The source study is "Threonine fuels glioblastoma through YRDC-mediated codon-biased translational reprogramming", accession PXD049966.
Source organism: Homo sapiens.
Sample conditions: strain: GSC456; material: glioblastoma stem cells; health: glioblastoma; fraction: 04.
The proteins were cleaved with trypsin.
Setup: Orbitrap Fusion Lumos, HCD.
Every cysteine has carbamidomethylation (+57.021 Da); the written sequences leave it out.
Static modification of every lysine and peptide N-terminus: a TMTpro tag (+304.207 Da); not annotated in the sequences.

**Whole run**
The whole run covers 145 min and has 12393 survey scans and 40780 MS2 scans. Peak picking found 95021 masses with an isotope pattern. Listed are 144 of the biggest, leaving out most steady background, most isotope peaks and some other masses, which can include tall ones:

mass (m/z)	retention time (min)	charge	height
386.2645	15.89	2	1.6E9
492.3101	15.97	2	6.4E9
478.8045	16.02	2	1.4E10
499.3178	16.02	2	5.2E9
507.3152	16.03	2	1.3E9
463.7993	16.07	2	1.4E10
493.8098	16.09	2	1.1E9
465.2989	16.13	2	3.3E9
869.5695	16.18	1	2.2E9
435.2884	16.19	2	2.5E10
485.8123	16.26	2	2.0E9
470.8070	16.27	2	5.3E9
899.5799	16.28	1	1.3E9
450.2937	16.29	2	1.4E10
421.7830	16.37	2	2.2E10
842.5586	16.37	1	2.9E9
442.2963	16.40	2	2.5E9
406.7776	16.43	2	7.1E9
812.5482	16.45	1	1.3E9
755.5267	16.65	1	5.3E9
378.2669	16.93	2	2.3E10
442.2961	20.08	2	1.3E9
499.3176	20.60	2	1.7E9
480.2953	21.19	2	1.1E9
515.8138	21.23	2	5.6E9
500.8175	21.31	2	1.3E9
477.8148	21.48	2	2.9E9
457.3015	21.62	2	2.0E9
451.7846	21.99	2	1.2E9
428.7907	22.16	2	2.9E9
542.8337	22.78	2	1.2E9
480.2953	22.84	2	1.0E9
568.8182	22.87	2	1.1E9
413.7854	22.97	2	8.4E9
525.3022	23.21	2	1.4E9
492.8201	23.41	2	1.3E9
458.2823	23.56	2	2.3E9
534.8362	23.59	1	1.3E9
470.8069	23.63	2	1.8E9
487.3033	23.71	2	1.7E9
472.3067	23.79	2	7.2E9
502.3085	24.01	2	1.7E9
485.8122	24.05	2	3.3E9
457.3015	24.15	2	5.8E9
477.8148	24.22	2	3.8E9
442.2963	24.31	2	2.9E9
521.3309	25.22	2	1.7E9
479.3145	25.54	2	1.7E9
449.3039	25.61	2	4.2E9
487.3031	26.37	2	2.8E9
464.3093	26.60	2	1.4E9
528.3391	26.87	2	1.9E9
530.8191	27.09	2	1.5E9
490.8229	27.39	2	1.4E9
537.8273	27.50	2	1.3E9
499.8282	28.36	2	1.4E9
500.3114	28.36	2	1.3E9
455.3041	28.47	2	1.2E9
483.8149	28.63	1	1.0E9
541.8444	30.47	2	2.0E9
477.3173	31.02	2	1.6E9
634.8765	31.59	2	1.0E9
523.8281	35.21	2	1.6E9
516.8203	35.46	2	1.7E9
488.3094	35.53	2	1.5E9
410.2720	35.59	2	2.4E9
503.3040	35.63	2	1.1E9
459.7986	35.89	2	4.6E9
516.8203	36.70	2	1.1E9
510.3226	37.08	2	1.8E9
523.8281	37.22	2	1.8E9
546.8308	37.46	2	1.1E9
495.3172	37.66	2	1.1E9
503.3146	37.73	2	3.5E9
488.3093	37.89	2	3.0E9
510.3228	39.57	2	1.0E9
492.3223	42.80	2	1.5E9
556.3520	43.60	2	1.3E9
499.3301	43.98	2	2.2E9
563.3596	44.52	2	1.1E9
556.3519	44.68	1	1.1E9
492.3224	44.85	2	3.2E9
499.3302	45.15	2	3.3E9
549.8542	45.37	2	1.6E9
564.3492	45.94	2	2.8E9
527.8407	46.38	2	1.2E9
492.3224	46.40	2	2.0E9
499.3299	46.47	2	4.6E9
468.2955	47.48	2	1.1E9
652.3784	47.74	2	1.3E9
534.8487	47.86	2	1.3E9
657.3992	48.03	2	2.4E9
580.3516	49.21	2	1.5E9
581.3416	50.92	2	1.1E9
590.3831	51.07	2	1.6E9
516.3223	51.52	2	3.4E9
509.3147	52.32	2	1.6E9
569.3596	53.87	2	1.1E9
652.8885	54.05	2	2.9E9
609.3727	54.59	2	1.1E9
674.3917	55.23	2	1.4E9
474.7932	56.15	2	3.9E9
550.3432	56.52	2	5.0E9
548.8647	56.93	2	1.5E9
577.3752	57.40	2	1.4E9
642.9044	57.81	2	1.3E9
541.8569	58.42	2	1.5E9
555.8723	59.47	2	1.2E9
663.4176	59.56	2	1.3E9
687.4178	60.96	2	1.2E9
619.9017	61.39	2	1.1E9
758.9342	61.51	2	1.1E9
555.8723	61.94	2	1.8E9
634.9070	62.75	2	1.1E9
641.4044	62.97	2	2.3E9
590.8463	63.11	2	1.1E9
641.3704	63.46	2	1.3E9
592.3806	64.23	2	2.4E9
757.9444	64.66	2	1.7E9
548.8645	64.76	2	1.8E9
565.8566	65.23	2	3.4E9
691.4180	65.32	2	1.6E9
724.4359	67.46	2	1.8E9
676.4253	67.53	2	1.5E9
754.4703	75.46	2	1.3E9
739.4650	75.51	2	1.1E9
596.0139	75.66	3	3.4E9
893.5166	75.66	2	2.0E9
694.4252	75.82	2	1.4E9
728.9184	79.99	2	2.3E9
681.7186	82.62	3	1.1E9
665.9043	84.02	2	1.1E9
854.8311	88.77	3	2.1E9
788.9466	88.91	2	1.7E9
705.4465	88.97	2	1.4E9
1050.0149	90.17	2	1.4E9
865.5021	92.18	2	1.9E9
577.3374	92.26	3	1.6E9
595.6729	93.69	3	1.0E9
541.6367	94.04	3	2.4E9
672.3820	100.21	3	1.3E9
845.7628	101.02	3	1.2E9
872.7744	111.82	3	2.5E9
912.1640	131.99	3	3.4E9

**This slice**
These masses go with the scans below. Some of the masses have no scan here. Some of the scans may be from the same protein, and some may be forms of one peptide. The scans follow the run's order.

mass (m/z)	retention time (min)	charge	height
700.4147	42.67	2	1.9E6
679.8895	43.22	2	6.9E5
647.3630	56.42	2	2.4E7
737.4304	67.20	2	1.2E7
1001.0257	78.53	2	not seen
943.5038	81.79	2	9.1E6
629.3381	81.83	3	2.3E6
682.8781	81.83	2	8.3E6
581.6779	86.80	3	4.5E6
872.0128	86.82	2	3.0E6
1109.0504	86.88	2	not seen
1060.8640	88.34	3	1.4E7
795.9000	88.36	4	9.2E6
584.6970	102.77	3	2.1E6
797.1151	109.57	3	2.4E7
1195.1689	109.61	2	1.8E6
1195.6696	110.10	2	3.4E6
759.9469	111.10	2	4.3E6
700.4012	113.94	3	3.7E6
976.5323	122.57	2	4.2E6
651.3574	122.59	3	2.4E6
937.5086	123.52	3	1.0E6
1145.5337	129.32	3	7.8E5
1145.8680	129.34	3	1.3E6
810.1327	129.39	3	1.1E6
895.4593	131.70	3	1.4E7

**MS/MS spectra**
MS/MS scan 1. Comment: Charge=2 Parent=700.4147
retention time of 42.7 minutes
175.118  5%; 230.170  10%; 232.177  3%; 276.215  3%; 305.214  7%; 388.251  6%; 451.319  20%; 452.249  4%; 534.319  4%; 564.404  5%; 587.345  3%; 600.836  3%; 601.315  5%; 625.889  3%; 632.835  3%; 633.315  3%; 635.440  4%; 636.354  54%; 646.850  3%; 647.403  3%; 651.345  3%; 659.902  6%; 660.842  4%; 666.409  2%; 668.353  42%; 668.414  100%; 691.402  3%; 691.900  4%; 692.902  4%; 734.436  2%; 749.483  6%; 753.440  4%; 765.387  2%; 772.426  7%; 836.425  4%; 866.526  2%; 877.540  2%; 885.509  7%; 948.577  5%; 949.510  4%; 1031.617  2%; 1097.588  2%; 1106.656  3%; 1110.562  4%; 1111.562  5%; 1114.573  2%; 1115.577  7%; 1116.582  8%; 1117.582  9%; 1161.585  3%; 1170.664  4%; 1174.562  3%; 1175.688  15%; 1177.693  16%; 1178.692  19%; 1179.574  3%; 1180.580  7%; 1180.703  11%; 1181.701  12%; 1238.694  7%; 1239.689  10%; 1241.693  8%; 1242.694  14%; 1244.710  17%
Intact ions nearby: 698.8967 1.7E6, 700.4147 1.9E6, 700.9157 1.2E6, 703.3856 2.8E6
Sequence: M[Oxidation]AQGQLK (good, 90%)
Protein: Zinc finger protein 536 (ZNF536, O15090)
Assigned peaks: 451.319: y_1; 564.404: y_2; 749.483: y_4; 877.540: y_5; 948.577: y_6; 452.249: b_1; 651.345: b_3; 836.425: b_5; 949.510: b_6; 587.345: b_3-CH4SO; 772.426: b_5-CH4SO; 885.509: b_6-CH4SO; 668.414: prec-CH4SO++; 691.402: prec-H2O++; 691.900: prec-NH3++; 305.214: whole tag

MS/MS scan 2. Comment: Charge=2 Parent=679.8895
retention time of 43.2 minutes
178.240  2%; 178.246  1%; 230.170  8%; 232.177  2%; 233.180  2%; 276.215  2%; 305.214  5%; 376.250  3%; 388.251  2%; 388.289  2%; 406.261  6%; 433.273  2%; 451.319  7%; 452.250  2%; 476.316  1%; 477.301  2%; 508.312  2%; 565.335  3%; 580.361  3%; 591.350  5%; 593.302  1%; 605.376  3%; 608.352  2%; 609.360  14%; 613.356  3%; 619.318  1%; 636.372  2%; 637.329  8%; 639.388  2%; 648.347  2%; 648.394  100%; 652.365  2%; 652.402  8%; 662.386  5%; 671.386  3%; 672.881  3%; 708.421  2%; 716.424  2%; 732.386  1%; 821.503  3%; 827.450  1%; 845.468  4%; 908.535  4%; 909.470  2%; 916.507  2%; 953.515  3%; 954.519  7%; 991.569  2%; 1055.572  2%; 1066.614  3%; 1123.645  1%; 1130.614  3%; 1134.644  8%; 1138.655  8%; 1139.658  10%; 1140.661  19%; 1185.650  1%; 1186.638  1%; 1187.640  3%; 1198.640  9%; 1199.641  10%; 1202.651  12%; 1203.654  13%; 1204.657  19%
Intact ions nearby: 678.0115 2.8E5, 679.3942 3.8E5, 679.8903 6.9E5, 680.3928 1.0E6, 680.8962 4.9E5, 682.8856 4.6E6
Sequence: no peptide assigned

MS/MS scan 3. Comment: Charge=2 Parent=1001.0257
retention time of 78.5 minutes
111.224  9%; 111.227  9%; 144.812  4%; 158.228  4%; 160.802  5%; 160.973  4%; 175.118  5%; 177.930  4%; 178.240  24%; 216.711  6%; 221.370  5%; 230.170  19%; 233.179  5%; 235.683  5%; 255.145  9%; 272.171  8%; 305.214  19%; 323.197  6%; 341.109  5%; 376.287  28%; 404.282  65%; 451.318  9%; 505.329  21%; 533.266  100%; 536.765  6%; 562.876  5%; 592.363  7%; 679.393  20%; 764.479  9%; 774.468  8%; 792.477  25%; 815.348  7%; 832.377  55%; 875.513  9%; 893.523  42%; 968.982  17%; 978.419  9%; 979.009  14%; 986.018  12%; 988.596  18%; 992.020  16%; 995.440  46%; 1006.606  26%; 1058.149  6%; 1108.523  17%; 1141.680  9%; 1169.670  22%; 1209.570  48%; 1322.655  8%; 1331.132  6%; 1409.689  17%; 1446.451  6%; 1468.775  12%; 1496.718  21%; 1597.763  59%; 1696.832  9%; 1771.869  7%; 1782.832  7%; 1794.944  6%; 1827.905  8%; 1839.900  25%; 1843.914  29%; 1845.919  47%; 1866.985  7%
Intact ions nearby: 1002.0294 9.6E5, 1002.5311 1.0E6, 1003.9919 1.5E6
Sequence: VTSSITIYPSDSSSPR (firm, 99%)
Protein: Leucine zipper protein 1 (LUZP1, Q86V48)
Assigned peaks: 175.118: y_1; 272.171: y_2; 533.266: y_5; 832.377: y_8; 995.440: y_9; 1108.523: y_10; 1209.570: y_11; 1322.655: y_12; 1409.689: y_13; 1496.718: y_14; 1597.763: y_15; 404.282: b_1; 505.329: b_2; 592.363: b_3; 679.393: b_4; 792.477: b_5; 893.523: b_6; 1006.606: b_7; 1169.670: b_8; 1468.775: b_11; 255.145: y_2-NH3; 815.348: y_8-NH3; 978.419: y_9-NH3; 774.468: b_5-H2O; 875.513: b_6-H2O; 988.596: b_7-H2O; 376.287: a_1; 764.479: a_5; 1141.680: a_8; 992.020: prec-H2O++; 305.214: whole tag

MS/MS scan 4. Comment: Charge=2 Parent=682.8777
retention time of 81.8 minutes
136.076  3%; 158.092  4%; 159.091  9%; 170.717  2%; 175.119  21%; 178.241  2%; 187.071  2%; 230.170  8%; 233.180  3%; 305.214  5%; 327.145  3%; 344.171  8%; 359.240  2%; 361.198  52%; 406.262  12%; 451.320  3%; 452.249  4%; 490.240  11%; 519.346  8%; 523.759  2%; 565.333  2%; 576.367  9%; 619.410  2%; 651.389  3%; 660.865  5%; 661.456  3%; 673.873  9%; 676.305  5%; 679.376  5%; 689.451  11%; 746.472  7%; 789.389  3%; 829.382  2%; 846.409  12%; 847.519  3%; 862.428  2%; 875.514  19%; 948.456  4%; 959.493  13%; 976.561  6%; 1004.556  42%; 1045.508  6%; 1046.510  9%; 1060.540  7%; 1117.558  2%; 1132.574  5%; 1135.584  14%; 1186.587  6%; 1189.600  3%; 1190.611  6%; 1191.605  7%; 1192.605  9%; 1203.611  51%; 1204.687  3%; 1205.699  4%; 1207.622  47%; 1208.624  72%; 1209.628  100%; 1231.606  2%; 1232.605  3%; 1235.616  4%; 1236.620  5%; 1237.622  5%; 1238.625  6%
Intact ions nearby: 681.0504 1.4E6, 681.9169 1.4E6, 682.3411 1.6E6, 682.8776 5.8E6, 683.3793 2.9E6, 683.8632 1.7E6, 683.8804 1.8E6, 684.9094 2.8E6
Sequence: TLGLGEEWR (firm, 99%)
Protein: Multifunctional procollagen lysine hydroxylase and glycosyltransferase LH3 (PLOD3, O60568)
Assigned peaks: 175.119: y_1; 361.198: y_2; 490.240: y_3; 676.305: y_5; 789.389: y_6; 846.409: y_7; 959.493: y_8; 406.262: b_1; 519.346: b_2; 576.367: b_3; 689.451: b_4; 746.472: b_5; 875.514: b_6; 1004.556: b_7; 158.092: y_1-NH3; 344.171: y_2-NH3; 829.382: y_7-NH3; 661.456: a_4; 847.519: a_6; 976.561: a_7; 673.873: prec-H2O++; 159.091: imm. W; 305.214: whole tag

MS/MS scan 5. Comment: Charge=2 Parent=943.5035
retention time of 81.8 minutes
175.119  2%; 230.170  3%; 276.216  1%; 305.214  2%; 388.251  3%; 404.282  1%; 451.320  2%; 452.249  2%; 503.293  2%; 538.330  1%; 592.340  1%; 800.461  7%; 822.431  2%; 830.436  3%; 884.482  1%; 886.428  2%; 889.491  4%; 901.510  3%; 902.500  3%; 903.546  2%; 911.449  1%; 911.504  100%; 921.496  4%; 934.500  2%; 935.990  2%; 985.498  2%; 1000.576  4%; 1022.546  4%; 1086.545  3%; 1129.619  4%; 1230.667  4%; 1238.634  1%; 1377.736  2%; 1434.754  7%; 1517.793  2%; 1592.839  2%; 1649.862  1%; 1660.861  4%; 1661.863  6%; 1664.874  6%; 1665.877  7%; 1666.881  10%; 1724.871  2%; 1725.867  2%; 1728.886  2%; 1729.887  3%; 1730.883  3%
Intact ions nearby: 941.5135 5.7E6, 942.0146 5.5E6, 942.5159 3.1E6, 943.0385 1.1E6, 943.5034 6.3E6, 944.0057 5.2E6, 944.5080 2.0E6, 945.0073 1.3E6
Sequence: M[Oxidation]GFTEVTPVTGASLR (firm, 99%)
Protein: Double-stranded RNA-specific adenosine deaminase (ADAR, P55265)
Assigned peaks: 175.119: y_1; 503.293: y_5; 800.461: y_8; 901.510: y_9; 1000.576: y_10; 1129.619: y_11; 1230.667: y_12; 1377.736: y_13; 1434.754: y_14; 452.249: b_1; 886.428: b_5; 985.498: b_6; 1086.545: b_7; 884.482: y_9-NH3; 592.340: b_3-CH4SO; 822.431: b_5-CH4SO; 921.496: b_6-CH4SO; 1022.546: b_7-CH4SO; 911.504: prec-CH4SO++; 934.500: prec-H2O++; 305.214: whole tag

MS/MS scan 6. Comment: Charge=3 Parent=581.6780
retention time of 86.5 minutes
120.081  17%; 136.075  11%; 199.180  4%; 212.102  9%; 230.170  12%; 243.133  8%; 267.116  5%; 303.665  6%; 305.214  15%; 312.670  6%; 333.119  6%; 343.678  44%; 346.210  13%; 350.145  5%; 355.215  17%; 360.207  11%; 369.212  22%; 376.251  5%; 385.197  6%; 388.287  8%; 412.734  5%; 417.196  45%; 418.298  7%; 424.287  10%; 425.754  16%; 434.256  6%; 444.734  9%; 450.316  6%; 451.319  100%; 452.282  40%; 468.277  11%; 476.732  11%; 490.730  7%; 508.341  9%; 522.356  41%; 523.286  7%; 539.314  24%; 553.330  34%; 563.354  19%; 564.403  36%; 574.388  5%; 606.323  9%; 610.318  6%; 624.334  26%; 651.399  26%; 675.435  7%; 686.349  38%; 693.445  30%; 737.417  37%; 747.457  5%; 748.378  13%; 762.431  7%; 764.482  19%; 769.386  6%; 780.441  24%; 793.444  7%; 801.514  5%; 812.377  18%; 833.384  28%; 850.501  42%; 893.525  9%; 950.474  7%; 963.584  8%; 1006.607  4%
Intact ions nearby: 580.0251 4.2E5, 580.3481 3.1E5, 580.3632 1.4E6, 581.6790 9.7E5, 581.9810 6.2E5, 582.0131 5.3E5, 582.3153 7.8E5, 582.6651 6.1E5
Sequence: AM[Oxidation]TILLEEAK (firm, 99%)
Protein: Double-stranded RNA-specific adenosine deaminase (ADAR, P55265)
Assigned peaks: 451.319: y_1; 522.356: y_2; 651.399: y_3; 780.441: y_4; 893.525: y_5; 1006.607: y_6; 376.251: b_1; 523.286: b_2; 624.334: b_3; 737.417: b_4; 850.501: b_5; 963.584: b_6; 762.431: y_4-H2O; 606.323: b_3-H2O; 305.214: whole tag

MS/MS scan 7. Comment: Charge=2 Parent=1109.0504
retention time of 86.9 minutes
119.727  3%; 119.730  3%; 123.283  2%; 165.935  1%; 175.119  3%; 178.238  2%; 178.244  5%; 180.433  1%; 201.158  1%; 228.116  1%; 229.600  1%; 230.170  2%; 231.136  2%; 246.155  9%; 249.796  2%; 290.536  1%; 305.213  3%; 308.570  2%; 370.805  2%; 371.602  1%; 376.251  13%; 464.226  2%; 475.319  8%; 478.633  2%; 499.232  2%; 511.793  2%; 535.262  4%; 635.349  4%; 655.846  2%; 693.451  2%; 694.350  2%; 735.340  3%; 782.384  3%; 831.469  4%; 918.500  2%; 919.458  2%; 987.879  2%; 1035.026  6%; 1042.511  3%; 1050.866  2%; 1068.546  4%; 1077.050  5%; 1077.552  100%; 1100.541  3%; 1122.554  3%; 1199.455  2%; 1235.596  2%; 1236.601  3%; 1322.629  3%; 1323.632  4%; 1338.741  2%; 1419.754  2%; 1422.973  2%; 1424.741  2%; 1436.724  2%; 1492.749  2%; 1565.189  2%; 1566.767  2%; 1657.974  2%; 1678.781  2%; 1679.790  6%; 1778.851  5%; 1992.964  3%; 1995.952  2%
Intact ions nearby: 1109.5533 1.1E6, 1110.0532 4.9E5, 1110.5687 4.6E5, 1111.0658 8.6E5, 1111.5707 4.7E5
Sequence: no peptide assigned

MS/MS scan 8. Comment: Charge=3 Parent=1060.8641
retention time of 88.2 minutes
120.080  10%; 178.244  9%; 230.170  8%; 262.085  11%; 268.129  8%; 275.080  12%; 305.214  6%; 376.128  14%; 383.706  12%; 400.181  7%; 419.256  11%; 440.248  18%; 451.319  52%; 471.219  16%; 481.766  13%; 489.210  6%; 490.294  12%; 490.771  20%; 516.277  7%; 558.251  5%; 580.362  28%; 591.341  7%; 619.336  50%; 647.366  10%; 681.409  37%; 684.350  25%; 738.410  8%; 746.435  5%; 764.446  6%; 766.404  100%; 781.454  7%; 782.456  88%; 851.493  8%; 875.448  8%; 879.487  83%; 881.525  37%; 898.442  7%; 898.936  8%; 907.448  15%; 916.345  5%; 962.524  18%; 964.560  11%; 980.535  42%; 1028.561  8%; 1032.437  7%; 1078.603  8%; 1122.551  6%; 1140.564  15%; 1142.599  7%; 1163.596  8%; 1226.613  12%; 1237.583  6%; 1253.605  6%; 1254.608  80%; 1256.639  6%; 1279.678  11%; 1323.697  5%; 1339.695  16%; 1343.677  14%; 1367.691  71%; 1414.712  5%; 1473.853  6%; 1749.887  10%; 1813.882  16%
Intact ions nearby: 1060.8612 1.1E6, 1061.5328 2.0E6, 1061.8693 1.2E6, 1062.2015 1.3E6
Sequence: NAEFLTCNIPTSNASNNM[Oxidation]VTTEK (firm, 99%)
Protein: Double-stranded RNA-specific adenosine deaminase (ADAR, P55265)
Assigned peaks: 451.319: y_1; 580.362: y_2; 681.409: y_3; 782.456: y_4; 881.525: y_5; 1028.561: y_6; 1142.599: y_7; 1256.639: y_8; 1343.677: y_9; 1414.712: y_10; 1813.882: y_14; 907.448: y_14++; 419.256: b_1; 490.294: b_2; 619.336: b_3; 766.404: b_4; 879.487: b_5; 980.535: b_6; 1140.564: b_7; 1254.608: b_8; 1367.691: b_9; 764.446: y_4-H2O; 964.560: y_6-CH4SO; 1078.603: y_7-CH4SO; 1279.678: y_9-CH4SO; 1749.887: y_14-CH4SO; 875.448: y_14-CH4SO++; 898.442: y_14-H2O++; 898.936: y_14-NH3++; 962.524: b_6-H2O; 1122.551: b_7-H2O; 1237.583: b_8-NH3; 591.341: a_3; 738.410: a_4; 851.493: a_5; 1226.613: a_8; 1339.695: a_9; 262.085: internal TC; 275.080: internal CN; 376.128: internal TCN; 400.181: internal PTSN; 471.219: internal PTSNA; 489.210: internal LTCN; 558.251: internal PTSNAS; 120.080: imm. F; 305.214: whole tag

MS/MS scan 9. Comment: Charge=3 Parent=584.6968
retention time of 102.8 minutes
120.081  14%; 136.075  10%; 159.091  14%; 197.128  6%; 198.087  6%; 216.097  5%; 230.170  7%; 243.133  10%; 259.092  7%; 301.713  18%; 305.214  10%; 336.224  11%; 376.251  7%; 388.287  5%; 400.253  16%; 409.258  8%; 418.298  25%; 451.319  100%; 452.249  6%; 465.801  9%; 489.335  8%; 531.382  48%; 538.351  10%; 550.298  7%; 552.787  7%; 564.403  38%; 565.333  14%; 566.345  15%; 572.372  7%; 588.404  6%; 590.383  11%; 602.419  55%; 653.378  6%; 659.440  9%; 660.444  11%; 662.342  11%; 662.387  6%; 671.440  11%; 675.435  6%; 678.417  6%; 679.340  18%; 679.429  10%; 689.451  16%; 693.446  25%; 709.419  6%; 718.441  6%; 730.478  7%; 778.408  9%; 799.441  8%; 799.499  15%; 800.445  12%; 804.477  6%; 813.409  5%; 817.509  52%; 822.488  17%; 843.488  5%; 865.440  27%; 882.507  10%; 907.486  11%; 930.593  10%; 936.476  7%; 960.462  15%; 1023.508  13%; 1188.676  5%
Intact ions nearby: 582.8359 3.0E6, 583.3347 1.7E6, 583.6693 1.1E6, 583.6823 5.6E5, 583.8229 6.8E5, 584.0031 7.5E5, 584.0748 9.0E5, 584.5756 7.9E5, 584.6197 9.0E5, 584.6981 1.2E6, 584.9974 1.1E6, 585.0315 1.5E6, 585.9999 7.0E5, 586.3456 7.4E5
Sequence: LLASQLEEIK (firm, 99%)
Protein: Leucine zipper protein 1 (LUZP1, Q86V48)
Assigned peaks: 451.319: y_1; 564.403: y_2; 693.446: y_3; 822.488: y_4; 418.298: b_1; 531.382: b_2; 602.419: b_3; 689.451: b_4; 817.509: b_5; 930.593: b_6; 1188.676: b_8; 675.435: y_3-H2O; 804.477: y_4-H2O; 671.440: b_4-H2O; 799.499: b_5-H2O; 198.087: internal SQ-H2O; 216.097: internal SQ; 243.133: internal LE; 259.092: internal EE; 305.214: whole tag

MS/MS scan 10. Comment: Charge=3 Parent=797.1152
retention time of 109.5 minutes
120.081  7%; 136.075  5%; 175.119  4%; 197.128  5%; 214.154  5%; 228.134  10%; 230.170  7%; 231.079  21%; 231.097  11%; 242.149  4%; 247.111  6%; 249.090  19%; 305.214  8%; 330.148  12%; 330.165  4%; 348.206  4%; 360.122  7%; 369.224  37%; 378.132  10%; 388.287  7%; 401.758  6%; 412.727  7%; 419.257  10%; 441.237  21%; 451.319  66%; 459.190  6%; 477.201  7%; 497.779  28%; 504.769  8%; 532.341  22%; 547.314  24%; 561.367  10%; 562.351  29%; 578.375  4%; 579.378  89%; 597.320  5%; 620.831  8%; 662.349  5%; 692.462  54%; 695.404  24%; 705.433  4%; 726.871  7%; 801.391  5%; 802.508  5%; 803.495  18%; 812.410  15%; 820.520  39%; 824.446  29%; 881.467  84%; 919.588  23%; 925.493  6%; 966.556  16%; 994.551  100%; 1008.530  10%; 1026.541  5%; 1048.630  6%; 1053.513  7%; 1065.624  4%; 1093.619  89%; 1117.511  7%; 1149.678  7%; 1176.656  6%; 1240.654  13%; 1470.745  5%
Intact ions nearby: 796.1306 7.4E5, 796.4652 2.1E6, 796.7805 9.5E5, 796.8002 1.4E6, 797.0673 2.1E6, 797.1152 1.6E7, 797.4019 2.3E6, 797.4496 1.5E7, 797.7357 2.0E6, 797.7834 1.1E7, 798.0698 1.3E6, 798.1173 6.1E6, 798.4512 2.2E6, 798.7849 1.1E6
Sequence: NLYEGLVM[Oxidation]TEVQIQK (firm, 99%)
Protein: GrpE protein homolog 1, mitochondrial (GRPEL1, Q9HAV7)
Assigned peaks: 451.319: y_1; 579.378: y_2; 692.462: y_3; 820.520: y_4; 919.588: y_5; 1048.630: y_6; 1149.678: y_7; 419.257: b_1; 532.341: b_2; 695.404: b_3; 824.446: b_4; 881.467: b_5; 994.551: b_6; 1093.619: b_7; 1240.654: b_8; 1470.745: b_10; 561.367: y_2-H2O; 562.351: y_2-NH3; 802.508: y_4-H2O; 803.495: y_4-NH3; 1176.656: b_8-CH4SO; 966.556: a_6; 1065.624: a_7; 214.154: internal QI-CO; 228.134: internal VQ; 231.079: internal M[Oxidation]T-H2O; 231.097: internal TE; 242.149: internal QI; 247.111: internal VM[Oxidation]; 249.090: internal M[Oxidation]T; 330.165: internal TEV; 360.122: internal M[Oxidation]TE-H2O; 378.132: internal M[Oxidation]TE; 477.201: internal VM[Oxidation]TE; 136.075: imm. Y; 305.214: whole tag
Further peaks fit a co-eluting peptide: YETNLTFVGCVGM[Oxidation]LDPPR, charge 3, m/z 797.07; its peaks: 175.119: y_1; 369.224: y_3; 597.320: b_2; 801.391: y_7; 812.410: b_4; 925.493: b_5; 1026.541: b_6; 1117.511: y_10

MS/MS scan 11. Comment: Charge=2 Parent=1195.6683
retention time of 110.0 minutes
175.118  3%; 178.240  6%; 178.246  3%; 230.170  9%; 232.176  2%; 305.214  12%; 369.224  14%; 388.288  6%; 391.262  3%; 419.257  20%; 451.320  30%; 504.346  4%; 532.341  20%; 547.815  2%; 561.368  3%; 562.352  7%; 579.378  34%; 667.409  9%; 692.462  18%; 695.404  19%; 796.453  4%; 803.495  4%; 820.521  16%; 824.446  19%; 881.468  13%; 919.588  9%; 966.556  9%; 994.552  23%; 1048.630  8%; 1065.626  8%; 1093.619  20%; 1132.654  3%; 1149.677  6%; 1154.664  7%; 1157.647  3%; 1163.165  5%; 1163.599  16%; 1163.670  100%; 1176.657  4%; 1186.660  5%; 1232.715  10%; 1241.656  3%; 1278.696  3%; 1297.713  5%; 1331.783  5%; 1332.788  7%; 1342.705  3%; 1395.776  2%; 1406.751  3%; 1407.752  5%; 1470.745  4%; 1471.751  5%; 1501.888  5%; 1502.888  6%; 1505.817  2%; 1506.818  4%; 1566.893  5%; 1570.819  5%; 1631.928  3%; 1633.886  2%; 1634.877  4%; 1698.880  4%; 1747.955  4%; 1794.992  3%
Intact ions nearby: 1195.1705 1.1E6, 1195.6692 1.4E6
Sequence: NLYEGLVM[Oxidation]TEVQIQK as its M+1 isotope (firm, 99%)
Protein: GrpE protein homolog 1, mitochondrial (GRPEL1, Q9HAV7)
Assigned peaks: 451.320: y_1; 579.378: y_2; 692.462: y_3; 820.521: y_4; 919.588: y_5; 1048.630: y_6; 1149.677: y_7; 1395.776: y_9; 419.257: b_1; 532.341: b_2; 695.404: b_3; 824.446: b_4; 881.468: b_5; 994.552: b_6; 1093.619: b_7; 1470.745: b_10; 561.368: y_2-H2O; 562.352: y_2-NH3; 803.495: y_4-NH3; 1132.654: y_7-NH3; 1232.715: y_8-CH4SO; 1278.696: y_8-H2O; 1331.783: y_9-CH4SO; 1501.888: y_11-CH4SO; 1176.657: b_8-CH4SO; 1406.751: b_10-CH4SO; 1505.817: b_11-CH4SO; 391.262: a_1; 504.346: a_2; 667.409: a_3; 796.453: a_4; 966.556: a_6; 1065.626: a_7; 1163.165: prec-CH4SO++; 1186.660: prec-NH3++; 305.214: whole tag; 1163.670: prec-CH4SO++ M+1; 1332.788: y_9-CH4SO M+1; 1407.752: b_10-CH4SO M+1; 1471.751: b_10 M+1; 1502.888: y_11-CH4SO M+1; 1506.818: b_11-CH4SO M+1

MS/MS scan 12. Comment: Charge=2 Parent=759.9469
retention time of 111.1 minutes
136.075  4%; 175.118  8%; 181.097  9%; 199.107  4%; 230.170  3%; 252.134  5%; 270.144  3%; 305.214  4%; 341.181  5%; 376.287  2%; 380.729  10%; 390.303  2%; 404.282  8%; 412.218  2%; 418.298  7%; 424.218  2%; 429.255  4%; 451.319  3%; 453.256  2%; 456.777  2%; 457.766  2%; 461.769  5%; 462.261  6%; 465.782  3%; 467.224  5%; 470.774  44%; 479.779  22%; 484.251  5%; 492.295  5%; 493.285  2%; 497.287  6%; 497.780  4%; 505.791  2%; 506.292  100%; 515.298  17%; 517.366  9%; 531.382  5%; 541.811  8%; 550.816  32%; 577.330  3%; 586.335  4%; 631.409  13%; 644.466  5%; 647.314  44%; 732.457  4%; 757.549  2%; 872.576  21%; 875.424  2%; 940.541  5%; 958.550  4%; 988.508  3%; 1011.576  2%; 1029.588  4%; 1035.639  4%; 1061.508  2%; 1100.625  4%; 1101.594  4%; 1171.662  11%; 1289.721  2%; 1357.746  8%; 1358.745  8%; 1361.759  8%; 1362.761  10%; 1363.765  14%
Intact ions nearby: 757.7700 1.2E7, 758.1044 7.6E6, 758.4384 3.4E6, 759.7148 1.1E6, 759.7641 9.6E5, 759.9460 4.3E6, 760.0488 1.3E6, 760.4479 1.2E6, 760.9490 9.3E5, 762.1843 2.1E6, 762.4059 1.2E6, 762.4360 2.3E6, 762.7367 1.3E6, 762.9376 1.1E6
Sequence: LLLLDYPPDR (firm, 99%)
Protein: Multifunctional procollagen lysine hydroxylase and glycosyltransferase LH3 (PLOD3, O60568)
Assigned peaks: 175.118: y_1; 484.251: y_4; 647.314: y_5; 875.424: y_7; 988.508: y_8; 1101.594: y_9; 418.298: b_1; 531.382: b_2; 644.466: b_3; 757.549: b_4; 872.576: b_5; 1035.639: b_6; 467.224: y_4-NH3; 390.303: a_1; 136.075: imm. Y; 305.214: whole tag

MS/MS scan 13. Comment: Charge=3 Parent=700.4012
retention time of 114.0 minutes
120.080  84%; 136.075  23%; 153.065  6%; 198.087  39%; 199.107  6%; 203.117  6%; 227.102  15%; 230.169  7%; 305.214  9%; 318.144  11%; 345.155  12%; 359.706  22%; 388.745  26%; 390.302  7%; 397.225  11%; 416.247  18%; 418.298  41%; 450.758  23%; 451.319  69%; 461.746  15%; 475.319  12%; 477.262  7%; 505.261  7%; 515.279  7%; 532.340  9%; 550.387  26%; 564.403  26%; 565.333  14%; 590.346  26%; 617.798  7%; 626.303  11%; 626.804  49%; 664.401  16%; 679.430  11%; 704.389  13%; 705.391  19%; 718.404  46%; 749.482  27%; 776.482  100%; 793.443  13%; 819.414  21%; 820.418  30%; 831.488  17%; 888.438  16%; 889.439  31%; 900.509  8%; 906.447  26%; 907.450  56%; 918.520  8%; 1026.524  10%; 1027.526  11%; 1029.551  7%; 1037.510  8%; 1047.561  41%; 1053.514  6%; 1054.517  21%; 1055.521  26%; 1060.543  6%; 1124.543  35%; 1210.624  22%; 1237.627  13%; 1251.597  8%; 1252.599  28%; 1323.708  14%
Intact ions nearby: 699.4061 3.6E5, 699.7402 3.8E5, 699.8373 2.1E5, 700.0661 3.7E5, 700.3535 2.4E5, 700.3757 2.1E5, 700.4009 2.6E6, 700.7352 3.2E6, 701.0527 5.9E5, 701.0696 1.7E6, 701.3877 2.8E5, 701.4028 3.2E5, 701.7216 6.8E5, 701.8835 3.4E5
Sequence: LM[Oxidation]VEESDLLGQLK (firm, 98%)
Protein: Gamma-tubulin complex component 4 (TUBGCP4, Q9UGJ1)
Assigned peaks: 451.319: y_1; 564.403: y_2; 749.482: y_4; 718.404: y_10++; 418.298: b_1; 565.333: b_2; 664.401: b_3; 793.443: b_4; 1124.543: b_7; 1237.627: b_8; 1060.543: b_7-CH4SO; 390.302: a_1; 305.214: whole tag

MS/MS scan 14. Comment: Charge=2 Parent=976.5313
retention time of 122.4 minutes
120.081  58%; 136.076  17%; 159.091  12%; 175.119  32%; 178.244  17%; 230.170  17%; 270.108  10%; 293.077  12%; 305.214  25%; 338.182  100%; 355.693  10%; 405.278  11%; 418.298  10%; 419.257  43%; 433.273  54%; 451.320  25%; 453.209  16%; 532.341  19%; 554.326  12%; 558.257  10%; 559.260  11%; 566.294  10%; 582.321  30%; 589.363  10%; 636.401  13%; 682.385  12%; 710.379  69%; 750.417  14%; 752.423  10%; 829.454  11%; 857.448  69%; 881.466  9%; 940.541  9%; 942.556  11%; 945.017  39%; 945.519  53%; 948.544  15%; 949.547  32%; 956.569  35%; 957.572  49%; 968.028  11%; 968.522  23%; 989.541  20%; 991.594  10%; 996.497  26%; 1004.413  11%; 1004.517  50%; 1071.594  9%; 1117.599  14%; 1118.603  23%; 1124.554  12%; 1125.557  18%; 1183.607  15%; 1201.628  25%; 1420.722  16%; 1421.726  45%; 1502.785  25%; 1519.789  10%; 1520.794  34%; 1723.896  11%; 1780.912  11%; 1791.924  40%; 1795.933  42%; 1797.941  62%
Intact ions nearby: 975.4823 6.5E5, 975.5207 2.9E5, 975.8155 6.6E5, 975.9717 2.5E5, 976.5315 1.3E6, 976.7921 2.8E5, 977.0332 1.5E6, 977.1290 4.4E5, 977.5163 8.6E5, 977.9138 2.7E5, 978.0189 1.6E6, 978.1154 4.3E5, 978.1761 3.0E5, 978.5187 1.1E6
Sequence: QVGYEDQWLQLLR (firm, 99%)
Protein: Multifunctional procollagen lysine hydroxylase and glycosyltransferase LH3 (PLOD3, O60568)
Assigned peaks: 175.119: y_1; 956.569: y_7; 1071.594: y_8; 1420.722: y_11; 1519.789: y_12; 433.273: b_1; 532.341: b_2; 589.363: b_3; 752.423: b_4; 881.466: b_5; 996.497: b_6; 1124.554: b_7; 1183.607: y_9-NH3; 405.278: a_1; 136.076: imm. Y; 159.091: imm. W; 305.214: whole tag

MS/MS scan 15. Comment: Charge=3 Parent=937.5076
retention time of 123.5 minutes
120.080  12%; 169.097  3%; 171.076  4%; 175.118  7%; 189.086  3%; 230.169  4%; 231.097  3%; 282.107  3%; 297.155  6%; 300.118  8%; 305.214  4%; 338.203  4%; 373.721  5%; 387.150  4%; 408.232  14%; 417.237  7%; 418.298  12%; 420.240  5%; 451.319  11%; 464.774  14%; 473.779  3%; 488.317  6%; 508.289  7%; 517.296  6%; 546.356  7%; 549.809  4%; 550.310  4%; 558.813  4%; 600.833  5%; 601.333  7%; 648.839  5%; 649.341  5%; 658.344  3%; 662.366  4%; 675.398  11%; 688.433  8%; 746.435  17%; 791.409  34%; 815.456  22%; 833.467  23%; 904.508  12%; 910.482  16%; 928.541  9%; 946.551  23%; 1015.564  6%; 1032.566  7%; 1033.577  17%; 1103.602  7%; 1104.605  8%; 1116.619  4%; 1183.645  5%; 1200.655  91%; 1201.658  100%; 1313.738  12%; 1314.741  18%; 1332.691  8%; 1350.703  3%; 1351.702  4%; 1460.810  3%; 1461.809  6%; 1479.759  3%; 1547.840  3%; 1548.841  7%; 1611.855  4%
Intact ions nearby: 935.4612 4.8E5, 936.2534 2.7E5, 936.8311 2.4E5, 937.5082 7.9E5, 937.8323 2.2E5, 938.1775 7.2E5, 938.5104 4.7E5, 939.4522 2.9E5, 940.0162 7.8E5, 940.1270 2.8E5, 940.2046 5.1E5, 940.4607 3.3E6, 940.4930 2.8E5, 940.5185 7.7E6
Sequence: IQEASLSTESFLPAQSESISLIR (firm, 99%)
Protein: Centriolar coiled-coil protein of 110 kDa (CCP110, O43303)
Assigned peaks: 175.118: y_1; 488.317: y_4; 688.433: y_6; 904.508: y_8; 1032.566: y_9; 1103.602: y_10; 1200.655: y_11; 600.833: y_11++; 1313.738: y_12; 1460.810: y_13; 1547.840: y_14; 418.298: b_1; 546.356: b_2; 675.398: b_3; 746.435: b_4; 833.467: b_5; 946.551: b_6; 1033.577: b_7; 1350.703: b_10; 815.456: b_5-H2O; 928.541: b_6-H2O; 1015.564: b_7-H2O; 1116.619: b_8-H2O; 1332.691: b_10-H2O; 1479.759: b_11-H2O; 169.097: internal PA; 171.076: internal ST-H2O; 189.086: internal ST; 231.097: internal TE; 297.155: internal PAQ; 120.080: imm. F; 305.214: whole tag; 601.333: y_11++ M+1; 1104.605: y_10 M+1; 1201.658: y_11 M+1; 1314.741: y_12 M+1; 1351.702: b_10 M+1; 1461.809: y_13 M+1

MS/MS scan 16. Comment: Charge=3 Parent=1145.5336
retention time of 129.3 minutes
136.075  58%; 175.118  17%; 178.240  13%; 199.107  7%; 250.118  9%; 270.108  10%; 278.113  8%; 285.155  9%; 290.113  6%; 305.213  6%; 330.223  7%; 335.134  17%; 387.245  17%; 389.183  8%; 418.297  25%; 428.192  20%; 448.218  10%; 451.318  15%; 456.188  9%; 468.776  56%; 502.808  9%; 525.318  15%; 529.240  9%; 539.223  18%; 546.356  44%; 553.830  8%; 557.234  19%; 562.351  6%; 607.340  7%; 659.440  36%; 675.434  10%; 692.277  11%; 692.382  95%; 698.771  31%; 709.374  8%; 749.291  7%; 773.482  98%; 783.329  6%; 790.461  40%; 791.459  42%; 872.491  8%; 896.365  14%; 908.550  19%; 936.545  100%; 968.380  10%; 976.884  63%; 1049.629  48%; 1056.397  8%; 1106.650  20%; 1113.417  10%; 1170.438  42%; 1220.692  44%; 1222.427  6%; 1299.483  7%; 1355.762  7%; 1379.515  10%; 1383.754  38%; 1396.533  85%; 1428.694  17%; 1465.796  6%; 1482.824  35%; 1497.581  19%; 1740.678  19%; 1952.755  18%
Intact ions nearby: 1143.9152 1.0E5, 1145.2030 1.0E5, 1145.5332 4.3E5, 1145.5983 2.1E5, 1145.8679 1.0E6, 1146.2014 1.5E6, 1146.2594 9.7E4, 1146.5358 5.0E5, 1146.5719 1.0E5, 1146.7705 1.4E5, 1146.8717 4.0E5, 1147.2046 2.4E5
Sequence: LQLNYLGNYVPN[Deamidated]GWTPEGGCGFCNQDR (good, 90%)
Protein: Multifunctional procollagen lysine hydroxylase and glycosyltransferase LH3 (PLOD3, O60568)
Assigned peaks: 175.118: y_1; 692.277: y_5; 896.365: y_7; 1056.397: y_8; 1113.417: y_9; 1170.438: y_10; 1299.483: y_11; 1396.533: y_12; 698.771: y_12++; 1497.581: y_13; 749.291: y_13++; 1740.678: y_15; 1952.755: y_17; 976.884: y_17++; 418.297: b_1; 546.356: b_2; 659.440: b_3; 773.482: b_4; 936.545: b_5; 1049.629: b_6; 1106.650: b_7; 1220.692: b_8; 1383.754: b_9; 1482.824: b_10; 1379.515: y_12-NH3; 968.380: y_17-NH3++; 1465.796: b_10-NH3; 908.550: a_5; 1355.762: a_9; 199.107: internal TP; 250.118: internal NY-CO; 270.108: internal PN[Deamidated]G; 278.113: internal NY; 285.155: internal LGN; 335.134: internal GNY; 448.218: internal NYLG; 456.188: internal PN[Deamidated]GW; 557.234: internal PN[Deamidated]GWT; 136.075: imm. Y; 305.213: whole tag

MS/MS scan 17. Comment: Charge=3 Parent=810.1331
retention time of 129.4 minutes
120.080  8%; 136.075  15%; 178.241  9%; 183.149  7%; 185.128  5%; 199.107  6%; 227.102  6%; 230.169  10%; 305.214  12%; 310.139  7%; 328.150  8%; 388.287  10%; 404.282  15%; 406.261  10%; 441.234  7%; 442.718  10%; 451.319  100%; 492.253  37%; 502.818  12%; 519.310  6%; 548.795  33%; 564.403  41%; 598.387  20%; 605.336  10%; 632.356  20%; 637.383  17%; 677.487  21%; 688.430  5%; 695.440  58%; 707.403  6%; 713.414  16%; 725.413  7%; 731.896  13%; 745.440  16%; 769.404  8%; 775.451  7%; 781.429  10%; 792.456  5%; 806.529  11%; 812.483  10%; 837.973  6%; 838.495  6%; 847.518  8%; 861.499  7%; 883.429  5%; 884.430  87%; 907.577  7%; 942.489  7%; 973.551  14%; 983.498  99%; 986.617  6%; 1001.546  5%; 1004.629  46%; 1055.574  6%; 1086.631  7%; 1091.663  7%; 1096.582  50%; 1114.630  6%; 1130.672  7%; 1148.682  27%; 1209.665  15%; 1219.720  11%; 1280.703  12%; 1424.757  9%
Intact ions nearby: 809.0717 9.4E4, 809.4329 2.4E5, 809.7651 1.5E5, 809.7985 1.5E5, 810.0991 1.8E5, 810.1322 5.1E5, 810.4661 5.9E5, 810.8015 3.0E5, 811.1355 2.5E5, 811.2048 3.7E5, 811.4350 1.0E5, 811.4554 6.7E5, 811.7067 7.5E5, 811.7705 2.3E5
Sequence: VDSYDVILAGSPTELLK (firm, 99%)
Protein: Multifunctional procollagen lysine hydroxylase and glycosyltransferase LH3 (PLOD3, O60568)
Assigned peaks: 451.319: y_1; 564.403: y_2; 677.487: y_3; 806.529: y_4; 907.577: y_5; 1004.629: y_6; 502.818: y_6++; 1091.663: y_7; 1148.682: y_8; 1219.720: y_9; 404.282: b_1; 519.310: b_2; 769.404: b_4; 884.430: b_5; 983.498: b_6; 1096.582: b_7; 1209.665: b_8; 1280.703: b_9; 1424.757: b_11; 986.617: y_6-H2O; 1130.672: y_8-H2O; 185.128: internal LA; 199.107: internal PT; 310.139: internal PTE-H2O; 328.150: internal PTE; 441.234: internal PTEL; 136.075: imm. Y; 305.214: whole tag

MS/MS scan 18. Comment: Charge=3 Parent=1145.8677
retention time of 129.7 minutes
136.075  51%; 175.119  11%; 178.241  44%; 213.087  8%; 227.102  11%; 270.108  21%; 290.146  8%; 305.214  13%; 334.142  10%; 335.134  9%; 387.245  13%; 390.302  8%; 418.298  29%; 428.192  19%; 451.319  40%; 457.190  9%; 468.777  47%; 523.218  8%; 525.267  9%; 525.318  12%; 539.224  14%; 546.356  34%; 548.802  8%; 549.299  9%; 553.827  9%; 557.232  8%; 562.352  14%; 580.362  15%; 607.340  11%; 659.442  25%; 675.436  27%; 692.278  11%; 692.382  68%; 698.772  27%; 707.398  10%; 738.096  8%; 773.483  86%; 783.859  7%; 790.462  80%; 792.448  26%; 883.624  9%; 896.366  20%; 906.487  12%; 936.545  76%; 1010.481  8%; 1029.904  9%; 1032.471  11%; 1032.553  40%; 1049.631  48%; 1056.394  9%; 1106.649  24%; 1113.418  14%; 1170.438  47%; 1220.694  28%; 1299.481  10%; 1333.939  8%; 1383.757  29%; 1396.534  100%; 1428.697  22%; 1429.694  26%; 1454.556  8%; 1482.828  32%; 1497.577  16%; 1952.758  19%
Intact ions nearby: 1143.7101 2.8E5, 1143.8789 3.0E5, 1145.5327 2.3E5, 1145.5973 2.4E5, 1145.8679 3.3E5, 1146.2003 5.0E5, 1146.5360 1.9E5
Sequence: LQLNYLGNYVPN[Deamidated]GWTPEGGCGFCNQDR as its M+1 isotope (good, 90%)
Protein: Multifunctional procollagen lysine hydroxylase and glycosyltransferase LH3 (PLOD3, O60568)
Assigned peaks: 175.119: y_1; 290.146: y_2; 692.278: y_5; 896.366: y_7; 1056.394: y_8; 1113.418: y_9; 1170.438: y_10; 1299.481: y_11; 1396.534: y_12; 698.772: y_12++; 1497.577: y_13; 1952.758: y_17; 418.298: b_1; 546.356: b_2; 659.442: b_3; 773.483: b_4; 936.545: b_5; 1049.631: b_6; 1106.649: b_7; 1220.694: b_8; 1383.757: b_9; 1482.828: b_10; 390.302: a_1; 213.087: internal PN[Deamidated]; 227.102: internal PE; 270.108: internal PN[Deamidated]G; 335.134: internal GNY; 557.232: internal PN[Deamidated]GWT; 136.075: imm. Y; 305.214: whole tag

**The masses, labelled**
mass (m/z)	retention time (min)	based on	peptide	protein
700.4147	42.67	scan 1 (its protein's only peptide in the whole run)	M[Oxidation]AQGQLK	ZNF536 (rests on one peptide)
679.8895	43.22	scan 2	unknown	-
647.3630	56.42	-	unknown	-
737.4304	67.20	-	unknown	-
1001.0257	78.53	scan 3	VTSSITIYPSDSSSPR	LUZP1
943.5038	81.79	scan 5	M[Oxidation]GFTEVTPVTGASLR	ADAR
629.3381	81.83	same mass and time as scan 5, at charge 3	M[Oxidation]GFTEVTPVTGASLR	ADAR
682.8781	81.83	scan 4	TLGLGEEWR	PLOD3
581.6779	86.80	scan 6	AM[Oxidation]TILLEEAK	ADAR
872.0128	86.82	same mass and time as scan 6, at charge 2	AM[Oxidation]TILLEEAK	ADAR
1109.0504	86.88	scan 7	unknown	-
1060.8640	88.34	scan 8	NAEFLTCNIPTSNASNNM[Oxidation]VTTEK	ADAR
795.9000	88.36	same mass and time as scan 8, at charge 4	NAEFLTCNIPTSNASNNM[Oxidation]VTTEK	ADAR
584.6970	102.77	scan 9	LLASQLEEIK	LUZP1
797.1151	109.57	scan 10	NLYEGLVM[Oxidation]TEVQIQK	GRPEL1
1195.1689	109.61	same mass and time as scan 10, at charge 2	NLYEGLVM[Oxidation]TEVQIQK	GRPEL1
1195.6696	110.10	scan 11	NLYEGLVM[Oxidation]TEVQIQK as its M+1 isotope	GRPEL1
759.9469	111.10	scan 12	LLLLDYPPDR	PLOD3
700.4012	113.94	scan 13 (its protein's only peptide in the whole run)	LM[Oxidation]VEESDLLGQLK	TUBGCP4 (rests on one peptide)
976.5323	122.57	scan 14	QVGYEDQWLQLLR	PLOD3
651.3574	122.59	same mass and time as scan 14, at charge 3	QVGYEDQWLQLLR	PLOD3
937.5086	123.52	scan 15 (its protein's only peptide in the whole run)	IQEASLSTESFLPAQSESISLIR	CCP110 (rests on one peptide)
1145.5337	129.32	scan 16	LQLNYLGNYVPN[Deamidated]GWTPEGGCGFCNQDR	PLOD3
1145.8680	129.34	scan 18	LQLNYLGNYVPN[Deamidated]GWTPEGGCGFCNQDR as its M+1 isotope	PLOD3
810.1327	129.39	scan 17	VDSYDVILAGSPTELLK	PLOD3
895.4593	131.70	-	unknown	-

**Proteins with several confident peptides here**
- Scans 3 and 9: 2 peptides of Leucine zipper protein 1 (LUZP1, Q86V48). These scans cover residues 335-344 and 792-807 of its 1076 residues.
- Scans 4, 12, 14, 16, 17 and 18: 5 peptides of Multifunctional procollagen lysine hydroxylase and glycosyltransferase LH3 (PLOD3, O60568). These scans cover residues 68-76, 111-127, 260-286, 318-327 and 616-628 of its 738 residues.
- Scans 5, 6 and 8: 3 peptides of Double-stranded RNA-specific adenosine deaminase (ADAR, P55265). These scans cover residues 386-408, 565-574 and 802-816 of its 1226 residues.